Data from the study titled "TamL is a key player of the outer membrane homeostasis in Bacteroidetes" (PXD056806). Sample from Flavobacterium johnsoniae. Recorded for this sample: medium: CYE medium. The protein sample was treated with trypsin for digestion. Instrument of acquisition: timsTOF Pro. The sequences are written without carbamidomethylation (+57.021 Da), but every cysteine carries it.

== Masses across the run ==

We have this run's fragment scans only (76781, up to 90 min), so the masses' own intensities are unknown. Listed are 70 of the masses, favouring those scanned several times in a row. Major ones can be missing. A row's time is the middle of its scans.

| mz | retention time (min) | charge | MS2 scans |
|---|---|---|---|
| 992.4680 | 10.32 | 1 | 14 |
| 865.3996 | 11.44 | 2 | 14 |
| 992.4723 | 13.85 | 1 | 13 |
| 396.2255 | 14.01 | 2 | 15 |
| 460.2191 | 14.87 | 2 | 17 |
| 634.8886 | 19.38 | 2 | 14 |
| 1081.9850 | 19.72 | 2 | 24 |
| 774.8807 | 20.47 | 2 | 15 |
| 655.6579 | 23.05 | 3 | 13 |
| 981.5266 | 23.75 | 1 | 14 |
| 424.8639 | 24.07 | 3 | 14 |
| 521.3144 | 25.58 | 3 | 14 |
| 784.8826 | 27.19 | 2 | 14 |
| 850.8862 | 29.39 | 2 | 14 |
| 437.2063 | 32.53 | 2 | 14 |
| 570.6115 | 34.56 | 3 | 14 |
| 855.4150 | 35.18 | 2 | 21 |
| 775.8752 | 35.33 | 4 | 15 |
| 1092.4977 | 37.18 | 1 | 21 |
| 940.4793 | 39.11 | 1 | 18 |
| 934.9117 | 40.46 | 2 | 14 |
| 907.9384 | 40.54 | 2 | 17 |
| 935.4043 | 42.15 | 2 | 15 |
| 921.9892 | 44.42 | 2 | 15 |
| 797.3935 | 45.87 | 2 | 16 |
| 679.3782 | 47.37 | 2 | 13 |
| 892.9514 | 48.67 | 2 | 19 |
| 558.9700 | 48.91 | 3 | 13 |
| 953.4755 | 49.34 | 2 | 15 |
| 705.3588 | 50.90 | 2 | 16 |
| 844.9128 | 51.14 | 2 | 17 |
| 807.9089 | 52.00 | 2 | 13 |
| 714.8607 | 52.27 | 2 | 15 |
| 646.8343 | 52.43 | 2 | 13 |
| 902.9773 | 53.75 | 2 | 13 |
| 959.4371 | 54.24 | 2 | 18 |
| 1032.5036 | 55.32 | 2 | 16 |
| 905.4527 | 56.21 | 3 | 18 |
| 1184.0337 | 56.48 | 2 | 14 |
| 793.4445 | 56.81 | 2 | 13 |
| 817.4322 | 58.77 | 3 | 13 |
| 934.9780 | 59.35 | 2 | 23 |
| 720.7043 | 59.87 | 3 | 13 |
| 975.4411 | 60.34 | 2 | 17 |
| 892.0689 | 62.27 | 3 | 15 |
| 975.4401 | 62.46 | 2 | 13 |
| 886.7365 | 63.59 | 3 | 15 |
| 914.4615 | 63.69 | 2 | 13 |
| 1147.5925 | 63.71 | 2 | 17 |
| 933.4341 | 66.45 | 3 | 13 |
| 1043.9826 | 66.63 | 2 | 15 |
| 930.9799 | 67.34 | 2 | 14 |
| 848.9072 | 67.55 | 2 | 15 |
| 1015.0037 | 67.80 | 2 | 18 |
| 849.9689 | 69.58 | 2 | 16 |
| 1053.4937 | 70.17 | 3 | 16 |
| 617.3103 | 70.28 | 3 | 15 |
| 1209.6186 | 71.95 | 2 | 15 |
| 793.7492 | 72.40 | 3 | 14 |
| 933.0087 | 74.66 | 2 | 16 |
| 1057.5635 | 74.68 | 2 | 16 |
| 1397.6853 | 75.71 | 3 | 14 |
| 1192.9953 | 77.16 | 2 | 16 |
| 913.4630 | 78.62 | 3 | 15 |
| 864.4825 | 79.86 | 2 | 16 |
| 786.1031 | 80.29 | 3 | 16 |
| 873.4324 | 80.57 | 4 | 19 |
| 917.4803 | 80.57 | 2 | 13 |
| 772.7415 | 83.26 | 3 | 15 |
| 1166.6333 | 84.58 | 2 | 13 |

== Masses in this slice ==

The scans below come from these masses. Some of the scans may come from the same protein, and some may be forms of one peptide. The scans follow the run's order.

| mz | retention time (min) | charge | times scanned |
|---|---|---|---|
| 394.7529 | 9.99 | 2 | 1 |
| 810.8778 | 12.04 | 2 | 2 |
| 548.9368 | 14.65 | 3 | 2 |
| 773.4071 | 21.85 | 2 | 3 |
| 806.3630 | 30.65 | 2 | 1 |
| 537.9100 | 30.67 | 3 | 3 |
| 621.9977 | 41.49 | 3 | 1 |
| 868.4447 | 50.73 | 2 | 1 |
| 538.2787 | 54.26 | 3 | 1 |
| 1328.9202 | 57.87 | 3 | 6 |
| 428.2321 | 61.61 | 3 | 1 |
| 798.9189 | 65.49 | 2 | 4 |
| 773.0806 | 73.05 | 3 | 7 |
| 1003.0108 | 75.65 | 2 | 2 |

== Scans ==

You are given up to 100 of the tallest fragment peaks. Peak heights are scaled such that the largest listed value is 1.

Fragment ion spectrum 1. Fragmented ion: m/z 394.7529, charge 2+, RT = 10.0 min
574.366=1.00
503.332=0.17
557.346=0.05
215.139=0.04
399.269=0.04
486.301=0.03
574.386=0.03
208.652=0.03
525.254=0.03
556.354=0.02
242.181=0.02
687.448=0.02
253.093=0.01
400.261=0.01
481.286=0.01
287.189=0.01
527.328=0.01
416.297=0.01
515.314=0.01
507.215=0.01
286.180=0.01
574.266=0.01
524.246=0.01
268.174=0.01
Top candidate: TIASIKR (prob. 0.98)
Peak identities: 574.366 [y5] | 503.332 [y4] | 557.346 [y5-NH3] | 215.139 [b2] | 399.269 [y3-NH3] | 486.301 [b5] | 556.354 [y5-H2O] | 687.448 [y6] | 416.297 [y3] | 286.180 [b3]

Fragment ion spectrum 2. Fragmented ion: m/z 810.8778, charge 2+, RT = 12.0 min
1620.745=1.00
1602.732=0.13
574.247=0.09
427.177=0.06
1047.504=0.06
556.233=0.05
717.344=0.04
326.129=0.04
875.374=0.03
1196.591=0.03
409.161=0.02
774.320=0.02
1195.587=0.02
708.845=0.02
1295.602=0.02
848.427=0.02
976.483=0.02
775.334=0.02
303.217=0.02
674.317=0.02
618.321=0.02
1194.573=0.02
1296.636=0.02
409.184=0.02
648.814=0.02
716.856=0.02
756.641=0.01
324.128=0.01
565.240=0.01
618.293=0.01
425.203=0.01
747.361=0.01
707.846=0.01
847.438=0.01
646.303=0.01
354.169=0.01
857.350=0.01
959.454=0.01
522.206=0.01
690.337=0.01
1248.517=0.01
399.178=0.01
Top candidate: MGHTFAETQDEAKR (prob. 0.99)
Peak identities: 1620.745 [precursor] | 574.247 [b5] | 427.177 [b4] | 1047.504 [y9] | 556.233 [b5-H2O] | 326.129 [b3] | 875.374 [b8] | 409.161 [b4-H2O] | 774.320 [b7] | 1295.602 [y11] | 976.483 [y8] | 303.217 [y2] | 618.321 [y5] | 1194.573 [y10] | 716.856 [y12++] | 707.846 [y12-H2O++] | 847.438 [y7] | 857.350 [b8-H2O] | 959.454 [y8-NH3]

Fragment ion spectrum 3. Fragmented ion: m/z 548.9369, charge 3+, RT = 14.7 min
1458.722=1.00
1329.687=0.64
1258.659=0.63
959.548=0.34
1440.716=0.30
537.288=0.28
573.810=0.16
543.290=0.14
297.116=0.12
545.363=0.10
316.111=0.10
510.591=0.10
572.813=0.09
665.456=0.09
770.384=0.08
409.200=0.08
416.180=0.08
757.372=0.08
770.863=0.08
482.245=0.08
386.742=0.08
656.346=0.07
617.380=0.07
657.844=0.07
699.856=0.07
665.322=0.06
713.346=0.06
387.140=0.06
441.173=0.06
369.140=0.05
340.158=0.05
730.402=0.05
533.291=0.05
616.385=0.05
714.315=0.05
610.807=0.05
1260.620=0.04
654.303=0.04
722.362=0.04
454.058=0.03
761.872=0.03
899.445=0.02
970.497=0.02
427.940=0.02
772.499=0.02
Top candidate: DAEANADADRIAKER (prob. 0.99)
Peak identities: 1458.722 [y13] | 1329.687 [y12] | 1258.659 [y11] | 1440.716 [y13-H2O] | 537.288 [y9++] | 316.111 [b3] | 510.591 [y14+++] | 572.813 [y10++] | 386.742 [y6++] | 656.346 [y12-H2O++] | 369.140 [b4-H2O] | 616.385 [y5]

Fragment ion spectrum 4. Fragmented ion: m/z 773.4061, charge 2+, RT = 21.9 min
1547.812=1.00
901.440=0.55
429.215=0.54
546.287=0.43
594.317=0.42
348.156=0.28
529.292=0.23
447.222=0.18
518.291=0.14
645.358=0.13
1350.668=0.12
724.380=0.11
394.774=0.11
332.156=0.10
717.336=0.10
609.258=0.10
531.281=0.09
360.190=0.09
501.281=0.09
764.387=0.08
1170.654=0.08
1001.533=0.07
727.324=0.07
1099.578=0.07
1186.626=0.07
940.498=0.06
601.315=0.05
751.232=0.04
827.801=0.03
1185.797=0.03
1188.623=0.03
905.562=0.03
Top candidate: VPYSVVKGDNNTPR (prob. 0.90)
Peak identities: 901.440 [y8] | 429.215 [b4-H2O] | 546.287 [b5] | 348.156 [internal-PYS] | 447.222 [b4] | 518.291 [a5] | 645.358 [b6] | 360.190 [b3] | 764.387 [precursor-H2O++] | 1099.578 [y10] | 1186.626 [y11] | 601.315 [y5]

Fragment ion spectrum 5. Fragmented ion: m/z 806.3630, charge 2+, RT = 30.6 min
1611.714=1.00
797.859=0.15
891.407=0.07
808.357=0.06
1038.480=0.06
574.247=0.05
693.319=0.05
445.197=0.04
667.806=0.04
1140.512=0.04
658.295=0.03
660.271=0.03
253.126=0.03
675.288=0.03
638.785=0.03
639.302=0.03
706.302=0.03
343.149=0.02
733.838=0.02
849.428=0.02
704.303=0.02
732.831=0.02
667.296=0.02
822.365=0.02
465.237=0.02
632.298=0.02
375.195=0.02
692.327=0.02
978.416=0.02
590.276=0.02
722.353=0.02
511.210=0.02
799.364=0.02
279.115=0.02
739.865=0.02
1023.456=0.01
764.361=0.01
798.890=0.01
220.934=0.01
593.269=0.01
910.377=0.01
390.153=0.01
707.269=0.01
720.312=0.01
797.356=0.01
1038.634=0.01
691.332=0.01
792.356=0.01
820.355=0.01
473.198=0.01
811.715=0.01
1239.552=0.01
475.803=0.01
Top candidate: FMGHTFAETQDEAK (prob. 0.99)
Peak identities: 1611.714 [precursor] | 797.859 [precursor-NH3++] | 891.407 [y8] | 1038.480 [y9] | 574.247 [b5] | 445.197 [y4-NH3] | 658.295 [y12-H2O++] | 638.785 [y11++] | 732.831 [y13++] | 667.296 [y12++] | 590.276 [y5] | 279.115 [b2] | 764.361 [a7] | 797.356 [precursor-H2O++] | 691.332 [y6] | 792.356 [b7] | 820.355 [y7] | 473.198 [b4]

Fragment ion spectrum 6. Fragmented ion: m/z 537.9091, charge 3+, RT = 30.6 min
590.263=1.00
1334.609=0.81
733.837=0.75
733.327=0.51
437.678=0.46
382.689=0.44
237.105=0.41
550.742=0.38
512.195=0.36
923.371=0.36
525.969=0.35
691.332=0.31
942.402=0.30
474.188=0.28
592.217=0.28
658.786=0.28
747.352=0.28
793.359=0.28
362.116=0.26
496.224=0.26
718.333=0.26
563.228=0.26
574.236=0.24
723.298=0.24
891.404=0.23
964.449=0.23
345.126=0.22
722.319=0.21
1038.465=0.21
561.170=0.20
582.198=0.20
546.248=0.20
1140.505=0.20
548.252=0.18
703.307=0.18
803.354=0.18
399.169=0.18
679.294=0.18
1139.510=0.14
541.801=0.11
Same neutral mass as scan 5, in a different charge state and at about the same time. The peaks in common include scan 5's b5, y6, y8 and y9.
Top candidate: FMGHTFAETQDEAK (prob. 0.90)
Peak identities: 237.105 [b4++] | 691.332 [y6] | 658.786 [y12-NH3++] | 574.236 [b5] | 891.404 [y8] | 1038.465 [y9] | 546.248 [a5] | 1140.505 [y10 13C] | 703.307 [b6-H2O] | 803.354 [y7-NH3] | 1139.510 [y10]

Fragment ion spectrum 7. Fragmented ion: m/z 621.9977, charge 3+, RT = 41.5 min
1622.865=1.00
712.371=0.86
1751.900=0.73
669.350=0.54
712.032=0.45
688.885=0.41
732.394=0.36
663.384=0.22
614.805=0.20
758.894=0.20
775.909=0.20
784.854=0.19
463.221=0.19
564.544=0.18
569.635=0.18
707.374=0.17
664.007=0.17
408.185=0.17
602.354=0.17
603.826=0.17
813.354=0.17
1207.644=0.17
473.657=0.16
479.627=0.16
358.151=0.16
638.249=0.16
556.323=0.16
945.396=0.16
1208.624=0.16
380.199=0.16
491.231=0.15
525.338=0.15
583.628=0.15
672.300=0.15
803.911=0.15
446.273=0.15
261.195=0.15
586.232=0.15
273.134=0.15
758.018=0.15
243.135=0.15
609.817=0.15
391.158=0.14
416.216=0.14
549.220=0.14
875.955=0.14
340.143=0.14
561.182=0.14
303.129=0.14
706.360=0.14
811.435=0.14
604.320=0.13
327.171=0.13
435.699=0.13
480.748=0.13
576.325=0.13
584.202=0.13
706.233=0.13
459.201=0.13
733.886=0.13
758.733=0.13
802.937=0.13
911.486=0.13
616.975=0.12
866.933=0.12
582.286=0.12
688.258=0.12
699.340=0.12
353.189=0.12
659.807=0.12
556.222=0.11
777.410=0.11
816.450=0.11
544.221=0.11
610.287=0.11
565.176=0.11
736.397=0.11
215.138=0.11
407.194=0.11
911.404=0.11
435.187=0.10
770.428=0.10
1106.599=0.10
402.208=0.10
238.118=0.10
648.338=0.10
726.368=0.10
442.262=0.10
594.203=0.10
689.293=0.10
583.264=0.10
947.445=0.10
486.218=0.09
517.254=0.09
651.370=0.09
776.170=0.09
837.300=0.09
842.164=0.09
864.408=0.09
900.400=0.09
Top candidate: IEASSGLTAEEIEKMKK (prob. 0.90)
Peak identities: 688.885 [y12++] | 732.394 [y13++] | 663.384 [y5] | 775.909 [y14++] | 603.826 [y10++] | 243.135 [b2] | 875.955 [y16++] | 811.435 [y15++] | 866.933 [y16-H2O++] | 215.138 [a2] | 651.370 [y11-H2O++]

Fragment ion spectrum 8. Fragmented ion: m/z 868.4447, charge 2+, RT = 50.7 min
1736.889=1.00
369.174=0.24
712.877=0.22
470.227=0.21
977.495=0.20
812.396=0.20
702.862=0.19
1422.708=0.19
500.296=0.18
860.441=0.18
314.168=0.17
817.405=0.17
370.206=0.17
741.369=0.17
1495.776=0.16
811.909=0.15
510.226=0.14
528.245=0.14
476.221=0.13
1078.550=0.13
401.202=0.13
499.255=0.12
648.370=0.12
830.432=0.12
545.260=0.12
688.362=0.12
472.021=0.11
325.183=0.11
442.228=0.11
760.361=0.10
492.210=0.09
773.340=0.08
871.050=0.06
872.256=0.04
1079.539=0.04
Top candidate: IEASSGLTAEEIEKMK (prob. 0.99)
Peak identities: 470.227 [b5-H2O] | 977.495 [y8] | 702.862 [y13-H2O++] | 1422.708 [y13] | 314.168 [b3] | 741.369 [b8-H2O] | 811.909 [y15++] | 1078.550 [y9] | 401.202 [b4] | 648.370 [y5] | 830.432 [b9] | 545.260 [b6]

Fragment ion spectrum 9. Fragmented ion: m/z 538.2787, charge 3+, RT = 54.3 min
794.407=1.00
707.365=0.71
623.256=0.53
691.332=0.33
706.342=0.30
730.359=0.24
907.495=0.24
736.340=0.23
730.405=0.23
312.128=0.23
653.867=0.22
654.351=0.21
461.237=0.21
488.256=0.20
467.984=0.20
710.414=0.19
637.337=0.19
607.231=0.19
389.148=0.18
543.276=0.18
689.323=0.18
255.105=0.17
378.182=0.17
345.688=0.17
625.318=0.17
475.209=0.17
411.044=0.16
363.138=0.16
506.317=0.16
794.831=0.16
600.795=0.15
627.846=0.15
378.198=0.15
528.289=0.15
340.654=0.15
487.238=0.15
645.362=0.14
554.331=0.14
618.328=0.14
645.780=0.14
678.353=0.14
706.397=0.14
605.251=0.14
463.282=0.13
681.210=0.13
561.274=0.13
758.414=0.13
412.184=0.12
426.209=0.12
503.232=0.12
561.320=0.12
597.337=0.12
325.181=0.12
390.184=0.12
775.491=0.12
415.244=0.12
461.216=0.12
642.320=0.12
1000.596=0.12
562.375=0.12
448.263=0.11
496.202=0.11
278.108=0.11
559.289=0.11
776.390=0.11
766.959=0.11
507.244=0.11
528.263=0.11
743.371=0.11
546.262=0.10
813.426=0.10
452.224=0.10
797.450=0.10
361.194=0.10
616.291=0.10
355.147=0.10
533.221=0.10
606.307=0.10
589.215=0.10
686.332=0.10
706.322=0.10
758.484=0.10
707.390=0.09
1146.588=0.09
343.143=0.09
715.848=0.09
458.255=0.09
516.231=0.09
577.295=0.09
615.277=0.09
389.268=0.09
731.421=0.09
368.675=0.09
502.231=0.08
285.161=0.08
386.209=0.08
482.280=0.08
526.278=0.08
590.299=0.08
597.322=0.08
Top candidate: LYTAQELSAM(ox)TLQK (prob. 0.90)
Peak identities: 794.407 [y7] | 707.365 [y6] | 706.342 [b6] | 907.495 [y8] | 730.405 [y7-CH4SO] | 689.323 [b6-NH3] | 378.198 [b3] | 618.328 [y11++] | 559.289 [b5-H2O] | 776.390 [y7-H2O] | 1146.588 [y10-H2O] | 577.295 [b5]

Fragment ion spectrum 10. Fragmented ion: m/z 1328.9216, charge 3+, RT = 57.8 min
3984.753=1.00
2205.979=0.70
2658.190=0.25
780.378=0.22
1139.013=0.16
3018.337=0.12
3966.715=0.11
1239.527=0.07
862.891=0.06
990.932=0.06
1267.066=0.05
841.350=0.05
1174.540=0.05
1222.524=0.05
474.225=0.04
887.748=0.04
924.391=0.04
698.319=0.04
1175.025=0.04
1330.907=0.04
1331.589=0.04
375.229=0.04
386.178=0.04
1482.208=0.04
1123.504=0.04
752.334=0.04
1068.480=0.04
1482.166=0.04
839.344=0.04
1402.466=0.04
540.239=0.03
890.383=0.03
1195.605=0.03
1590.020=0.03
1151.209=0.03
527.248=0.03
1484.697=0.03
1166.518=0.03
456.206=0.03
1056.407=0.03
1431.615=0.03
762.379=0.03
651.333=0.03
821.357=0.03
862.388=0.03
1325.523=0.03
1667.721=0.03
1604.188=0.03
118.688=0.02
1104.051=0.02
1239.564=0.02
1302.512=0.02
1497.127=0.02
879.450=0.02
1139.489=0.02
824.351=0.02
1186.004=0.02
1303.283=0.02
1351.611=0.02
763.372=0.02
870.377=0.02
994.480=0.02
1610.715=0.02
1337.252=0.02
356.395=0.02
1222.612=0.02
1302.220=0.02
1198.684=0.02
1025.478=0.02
Top candidate: TATEAMYAQGGDQGQQAAPQQEQSGDNVEDVEFEEVK (prob. 0.90)
Peak identities: 3984.753 [precursor] | 2205.979 [y19] | 780.378 [y6] | 1139.013 [y20++] | 3018.337 [y28] | 990.932 [y17++] | 1174.540 [y21++] | 474.225 [b5] | 375.229 [y3] | 1123.504 [y9] | 839.344 [b8] | 456.206 [b5-H2O] | 762.379 [y6-H2O] | 651.333 [y5] | 821.357 [b8-H2O] | 862.388 [y15++] | 879.450 [y7] | 994.480 [y8]

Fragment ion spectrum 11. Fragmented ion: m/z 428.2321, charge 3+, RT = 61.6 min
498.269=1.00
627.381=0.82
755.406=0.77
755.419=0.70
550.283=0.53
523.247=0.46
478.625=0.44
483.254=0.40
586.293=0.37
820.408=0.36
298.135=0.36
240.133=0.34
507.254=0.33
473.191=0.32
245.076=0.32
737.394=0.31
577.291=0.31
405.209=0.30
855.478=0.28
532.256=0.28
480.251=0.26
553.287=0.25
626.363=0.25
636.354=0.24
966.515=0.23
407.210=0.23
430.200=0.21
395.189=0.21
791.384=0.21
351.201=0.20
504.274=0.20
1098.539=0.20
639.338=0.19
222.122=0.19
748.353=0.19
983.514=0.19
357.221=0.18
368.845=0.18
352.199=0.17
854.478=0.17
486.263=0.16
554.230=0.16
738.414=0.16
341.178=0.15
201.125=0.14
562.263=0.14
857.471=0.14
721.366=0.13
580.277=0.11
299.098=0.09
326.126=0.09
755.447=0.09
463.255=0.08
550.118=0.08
Top candidate: IADEVEKFFGK (prob. 0.90)
Peak identities: 498.269 [y4] | 755.406 [y6] | 483.254 [y8-H2O++] | 737.394 [y6-H2O] | 405.209 [internal-EKF] | 626.363 [y5] | 351.201 [y3] | 1098.539 [y9] | 983.514 [y8] | 854.478 [y7]

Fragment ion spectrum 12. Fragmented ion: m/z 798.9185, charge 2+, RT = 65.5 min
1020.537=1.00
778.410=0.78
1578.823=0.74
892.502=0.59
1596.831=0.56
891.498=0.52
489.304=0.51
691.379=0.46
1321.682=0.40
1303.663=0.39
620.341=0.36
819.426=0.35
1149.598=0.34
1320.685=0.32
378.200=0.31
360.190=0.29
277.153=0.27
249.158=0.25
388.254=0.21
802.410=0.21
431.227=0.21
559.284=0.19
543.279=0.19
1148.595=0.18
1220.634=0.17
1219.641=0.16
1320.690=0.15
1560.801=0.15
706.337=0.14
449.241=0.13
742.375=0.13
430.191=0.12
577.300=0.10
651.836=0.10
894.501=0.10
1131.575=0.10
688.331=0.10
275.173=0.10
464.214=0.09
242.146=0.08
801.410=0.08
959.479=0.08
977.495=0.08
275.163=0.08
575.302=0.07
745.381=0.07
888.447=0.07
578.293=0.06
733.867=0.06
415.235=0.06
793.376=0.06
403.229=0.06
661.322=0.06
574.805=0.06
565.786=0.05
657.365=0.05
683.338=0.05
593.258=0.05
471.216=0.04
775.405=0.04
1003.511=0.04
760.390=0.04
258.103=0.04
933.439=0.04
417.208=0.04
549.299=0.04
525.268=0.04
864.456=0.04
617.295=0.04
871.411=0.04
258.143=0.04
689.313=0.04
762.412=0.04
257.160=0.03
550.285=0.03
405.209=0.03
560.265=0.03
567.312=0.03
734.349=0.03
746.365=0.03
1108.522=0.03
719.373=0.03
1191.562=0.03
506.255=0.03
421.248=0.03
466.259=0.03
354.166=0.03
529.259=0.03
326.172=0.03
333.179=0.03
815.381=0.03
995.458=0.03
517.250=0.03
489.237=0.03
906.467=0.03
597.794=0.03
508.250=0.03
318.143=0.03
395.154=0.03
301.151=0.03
Against scan 9, the neutral mass is about 15.99 Da lighter. Recurring here: that scan's b3, b5 and b6. Moved by the same mass: that scan's y6 to 691.379, y7 to 778.410, y8 to 891.498.
Top candidate: LYTAQELSAMTLQK (prob. 0.99)
Peak identities: 1020.537 [y9] | 778.410 [y7] | 892.502 [y8 13C] | 1596.831 [precursor] | 891.498 [y8] | 489.304 [y4] | 691.379 [y6] | 1321.682 [y12 13C] | 1303.663 [y12-NH3] | 620.341 [y5] | 819.426 [b7] | 1320.685 [y12] | 378.200 [b3] | 360.190 [b3-H2O] | 277.153 [b2] | 249.158 [a2] | 388.254 [y3] | 802.410 [b7-NH3] | 431.227 [b4-H2O] | 559.284 [b5-H2O] | 1148.595 [y10] | 1220.634 [y11 13C] | 1219.641 [y11] | 706.337 [b6] | 449.241 [b4] | 742.375 [y13++] | 430.191 [internal-TAQE] | 577.300 [b5] | 651.836 [y12-H2O++] | 1131.575 [y10-NH3] | 688.331 [b6-H2O] | 275.173 [y2] | 464.214 [internal-YTAQ] | 801.410 [b7-H2O] | 959.479 [b9-H2O] | 977.495 [b9] | 575.302 [y10++ 13C] | 888.447 [b8-H2O] | 733.867 [y13-NH3++] | 574.805 [y10++] | 1003.511 [y9-NH3] | 760.390 [y7-H2O] | 549.299 [a5] | 258.143 [y2-NH3] | 689.313 [b6-NH3] | 257.160 [y2-H2O] | 560.265 [b5-NH3] | 1108.522 [b10] | 1191.562 [b11-H2O] | 906.467 [b8] | 301.151 [internal-TAQ]

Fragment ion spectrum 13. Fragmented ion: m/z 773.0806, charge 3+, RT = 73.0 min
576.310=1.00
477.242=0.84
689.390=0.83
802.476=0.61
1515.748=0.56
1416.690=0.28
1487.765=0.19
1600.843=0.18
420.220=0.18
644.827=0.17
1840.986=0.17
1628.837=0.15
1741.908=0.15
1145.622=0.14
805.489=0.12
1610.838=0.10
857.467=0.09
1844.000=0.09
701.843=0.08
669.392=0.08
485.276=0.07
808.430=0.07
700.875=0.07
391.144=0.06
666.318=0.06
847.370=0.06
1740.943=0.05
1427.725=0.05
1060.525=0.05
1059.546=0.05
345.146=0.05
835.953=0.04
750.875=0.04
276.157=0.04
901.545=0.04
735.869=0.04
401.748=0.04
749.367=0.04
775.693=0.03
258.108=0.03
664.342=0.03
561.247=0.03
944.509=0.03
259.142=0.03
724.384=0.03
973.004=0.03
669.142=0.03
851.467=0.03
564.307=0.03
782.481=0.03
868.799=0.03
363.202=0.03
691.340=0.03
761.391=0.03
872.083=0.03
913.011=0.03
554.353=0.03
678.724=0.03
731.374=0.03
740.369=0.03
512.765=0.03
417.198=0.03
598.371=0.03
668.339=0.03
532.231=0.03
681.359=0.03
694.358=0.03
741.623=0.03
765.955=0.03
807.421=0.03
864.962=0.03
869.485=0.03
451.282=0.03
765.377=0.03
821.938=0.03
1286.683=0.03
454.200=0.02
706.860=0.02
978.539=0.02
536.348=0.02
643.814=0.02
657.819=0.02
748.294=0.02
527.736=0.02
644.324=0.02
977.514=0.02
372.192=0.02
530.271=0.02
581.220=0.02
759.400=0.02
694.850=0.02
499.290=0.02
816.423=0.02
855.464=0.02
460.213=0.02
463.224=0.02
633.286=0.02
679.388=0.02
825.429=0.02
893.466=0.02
Top candidate: ALKDAGLSTSDIDEVILVGGSTR (prob. 0.99)
Peak identities: 576.310 [y6] | 477.242 [y5] | 689.390 [y7] | 802.476 [y8] | 1515.748 [b15] | 1416.690 [b14] | 1487.765 [a15] | 1600.843 [a16] | 420.220 [y4] | 1840.986 [b18] | 1628.837 [b16] | 1741.908 [b17] | 1145.622 [y11] | 1610.838 [b16-H2O] | 857.467 [b9] | 669.392 [b7] | 391.144 [internal-STSD] | 1059.546 [b11] | 901.545 [y9] | 401.748 [y8++] | 749.367 [b15-H2O++] | 944.509 [b10] | 259.142 [y2-NH3] | 564.307 [y11-H2O++] | 363.202 [y3] | 417.198 [internal-TSDI] | 451.282 [y9++] | 644.324 [b13++] | 530.271 [b11++] | 499.290 [b5] | 816.423 [y16-NH3++] | 460.213 [y5-NH3]

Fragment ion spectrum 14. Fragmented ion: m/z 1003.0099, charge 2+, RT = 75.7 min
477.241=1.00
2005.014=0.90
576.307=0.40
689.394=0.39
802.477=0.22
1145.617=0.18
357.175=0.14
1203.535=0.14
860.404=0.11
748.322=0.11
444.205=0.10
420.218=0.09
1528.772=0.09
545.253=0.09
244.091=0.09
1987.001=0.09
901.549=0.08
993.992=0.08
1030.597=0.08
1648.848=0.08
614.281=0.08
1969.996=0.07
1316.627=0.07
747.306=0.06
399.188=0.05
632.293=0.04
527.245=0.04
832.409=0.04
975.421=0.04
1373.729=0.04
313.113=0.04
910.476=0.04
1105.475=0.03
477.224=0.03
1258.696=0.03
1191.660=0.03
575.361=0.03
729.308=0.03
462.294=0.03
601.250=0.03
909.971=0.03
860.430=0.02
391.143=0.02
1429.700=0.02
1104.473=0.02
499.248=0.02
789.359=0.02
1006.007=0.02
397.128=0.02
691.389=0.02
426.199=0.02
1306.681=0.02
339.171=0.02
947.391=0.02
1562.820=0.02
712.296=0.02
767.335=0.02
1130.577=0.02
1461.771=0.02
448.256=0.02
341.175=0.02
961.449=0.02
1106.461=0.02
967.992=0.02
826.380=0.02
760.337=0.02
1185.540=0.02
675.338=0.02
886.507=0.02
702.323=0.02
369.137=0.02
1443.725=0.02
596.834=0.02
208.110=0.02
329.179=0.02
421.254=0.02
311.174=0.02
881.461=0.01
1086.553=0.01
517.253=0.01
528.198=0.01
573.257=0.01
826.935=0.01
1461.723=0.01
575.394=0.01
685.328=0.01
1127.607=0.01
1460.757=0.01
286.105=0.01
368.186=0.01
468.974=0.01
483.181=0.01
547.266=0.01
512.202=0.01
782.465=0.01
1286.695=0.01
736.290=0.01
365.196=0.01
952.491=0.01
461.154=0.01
Compared with scan 13, this peptide measures about 312.21 Da lighter. The peaks in common include that scan's y4, y5, y6, y7, y8, y9 and y11. Moved by the same mass: that scan's b7 to 357.175 (b4 here), b9 to 545.253 (b6 here), b10 to 632.293 (b7 here), b14 to 1104.473 (b11 here), b15 to 1203.535 (b12 here).
Top candidate: DAGLSTSDIDEVILVGGSTR (prob. 0.99)
Peak identities: 477.241 [y5] | 2005.014 [precursor] | 576.307 [y6] | 689.394 [y7] | 802.477 [y8] | 1145.617 [y11] | 357.175 [b4] | 1203.535 [b12] | 860.404 [b9] | 444.205 [b5] | 420.218 [y4] | 1528.772 [b15] | 545.253 [b6] | 244.091 [b3] | 901.549 [y9] | 993.992 [precursor-H2O++] | 1030.597 [y10] | 1648.848 [y16] | 614.281 [b7-H2O] | 1316.627 [b13] | 747.306 [b8] | 632.293 [b7] | 527.245 [b6-H2O] | 832.409 [a9] | 975.421 [b10] | 1373.729 [y13] | 910.476 [y18++ 13C] | 1258.696 [y12] | 729.308 [b8-H2O] | 909.971 [y18++] | 391.143 [internal-STSD] | 1429.700 [b14] | 1104.473 [b11] | 426.199 [b5-H2O] | 339.171 [b4-H2O] | 1461.771 [y14 13C] | 1185.540 [b12-H2O] | 1443.725 [y14-NH3] | 329.179 [a4] | 881.461 [y17++] | 1127.607 [y11-H2O] | 1460.757 [y14]

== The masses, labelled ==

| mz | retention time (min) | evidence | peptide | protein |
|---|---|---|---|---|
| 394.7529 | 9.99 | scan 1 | TIASIKR | dnaK |
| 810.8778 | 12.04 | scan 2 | MGHTFAETQDEAKR | dnaK |
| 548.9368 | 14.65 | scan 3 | DAEANADADRIAKER | dnaK |
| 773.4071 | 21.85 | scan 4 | VPYSVVKGDNNTPR | dnaK |
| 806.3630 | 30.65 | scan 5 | FMGHTFAETQDEAK | dnaK |
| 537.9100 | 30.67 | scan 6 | FMGHTFAETQDEAK | dnaK |
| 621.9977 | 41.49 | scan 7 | IEASSGLTAEEIEKMKK | dnaK |
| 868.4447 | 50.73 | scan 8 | IEASSGLTAEEIEKMK | dnaK |
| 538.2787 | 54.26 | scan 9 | LYTAQELSAM(ox)TLQK | dnaK |
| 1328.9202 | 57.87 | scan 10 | TATEAMYAQGGDQGQQAAPQQEQSGDNVEDVEFEEVK | dnaK |
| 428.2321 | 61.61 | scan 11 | IADEVEKFFGK | dnaK |
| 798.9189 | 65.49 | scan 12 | LYTAQELSAMTLQK | dnaK |
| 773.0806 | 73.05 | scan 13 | ALKDAGLSTSDIDEVILVGGSTR | dnaK |
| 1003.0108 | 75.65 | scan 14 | DAGLSTSDIDEVILVGGSTR | dnaK |

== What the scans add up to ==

- Scans 1, 2, 3, 4, 5, 6, 7, 8, 9, 10, 11, 12, 13 and 14: 12 peptides of Chaperone protein DnaK (dnaK, A5FGL1). These scans cover residues 65-100, 107-120, 317-339, 343-353, 495-526 and 591-627 of its 627 residues.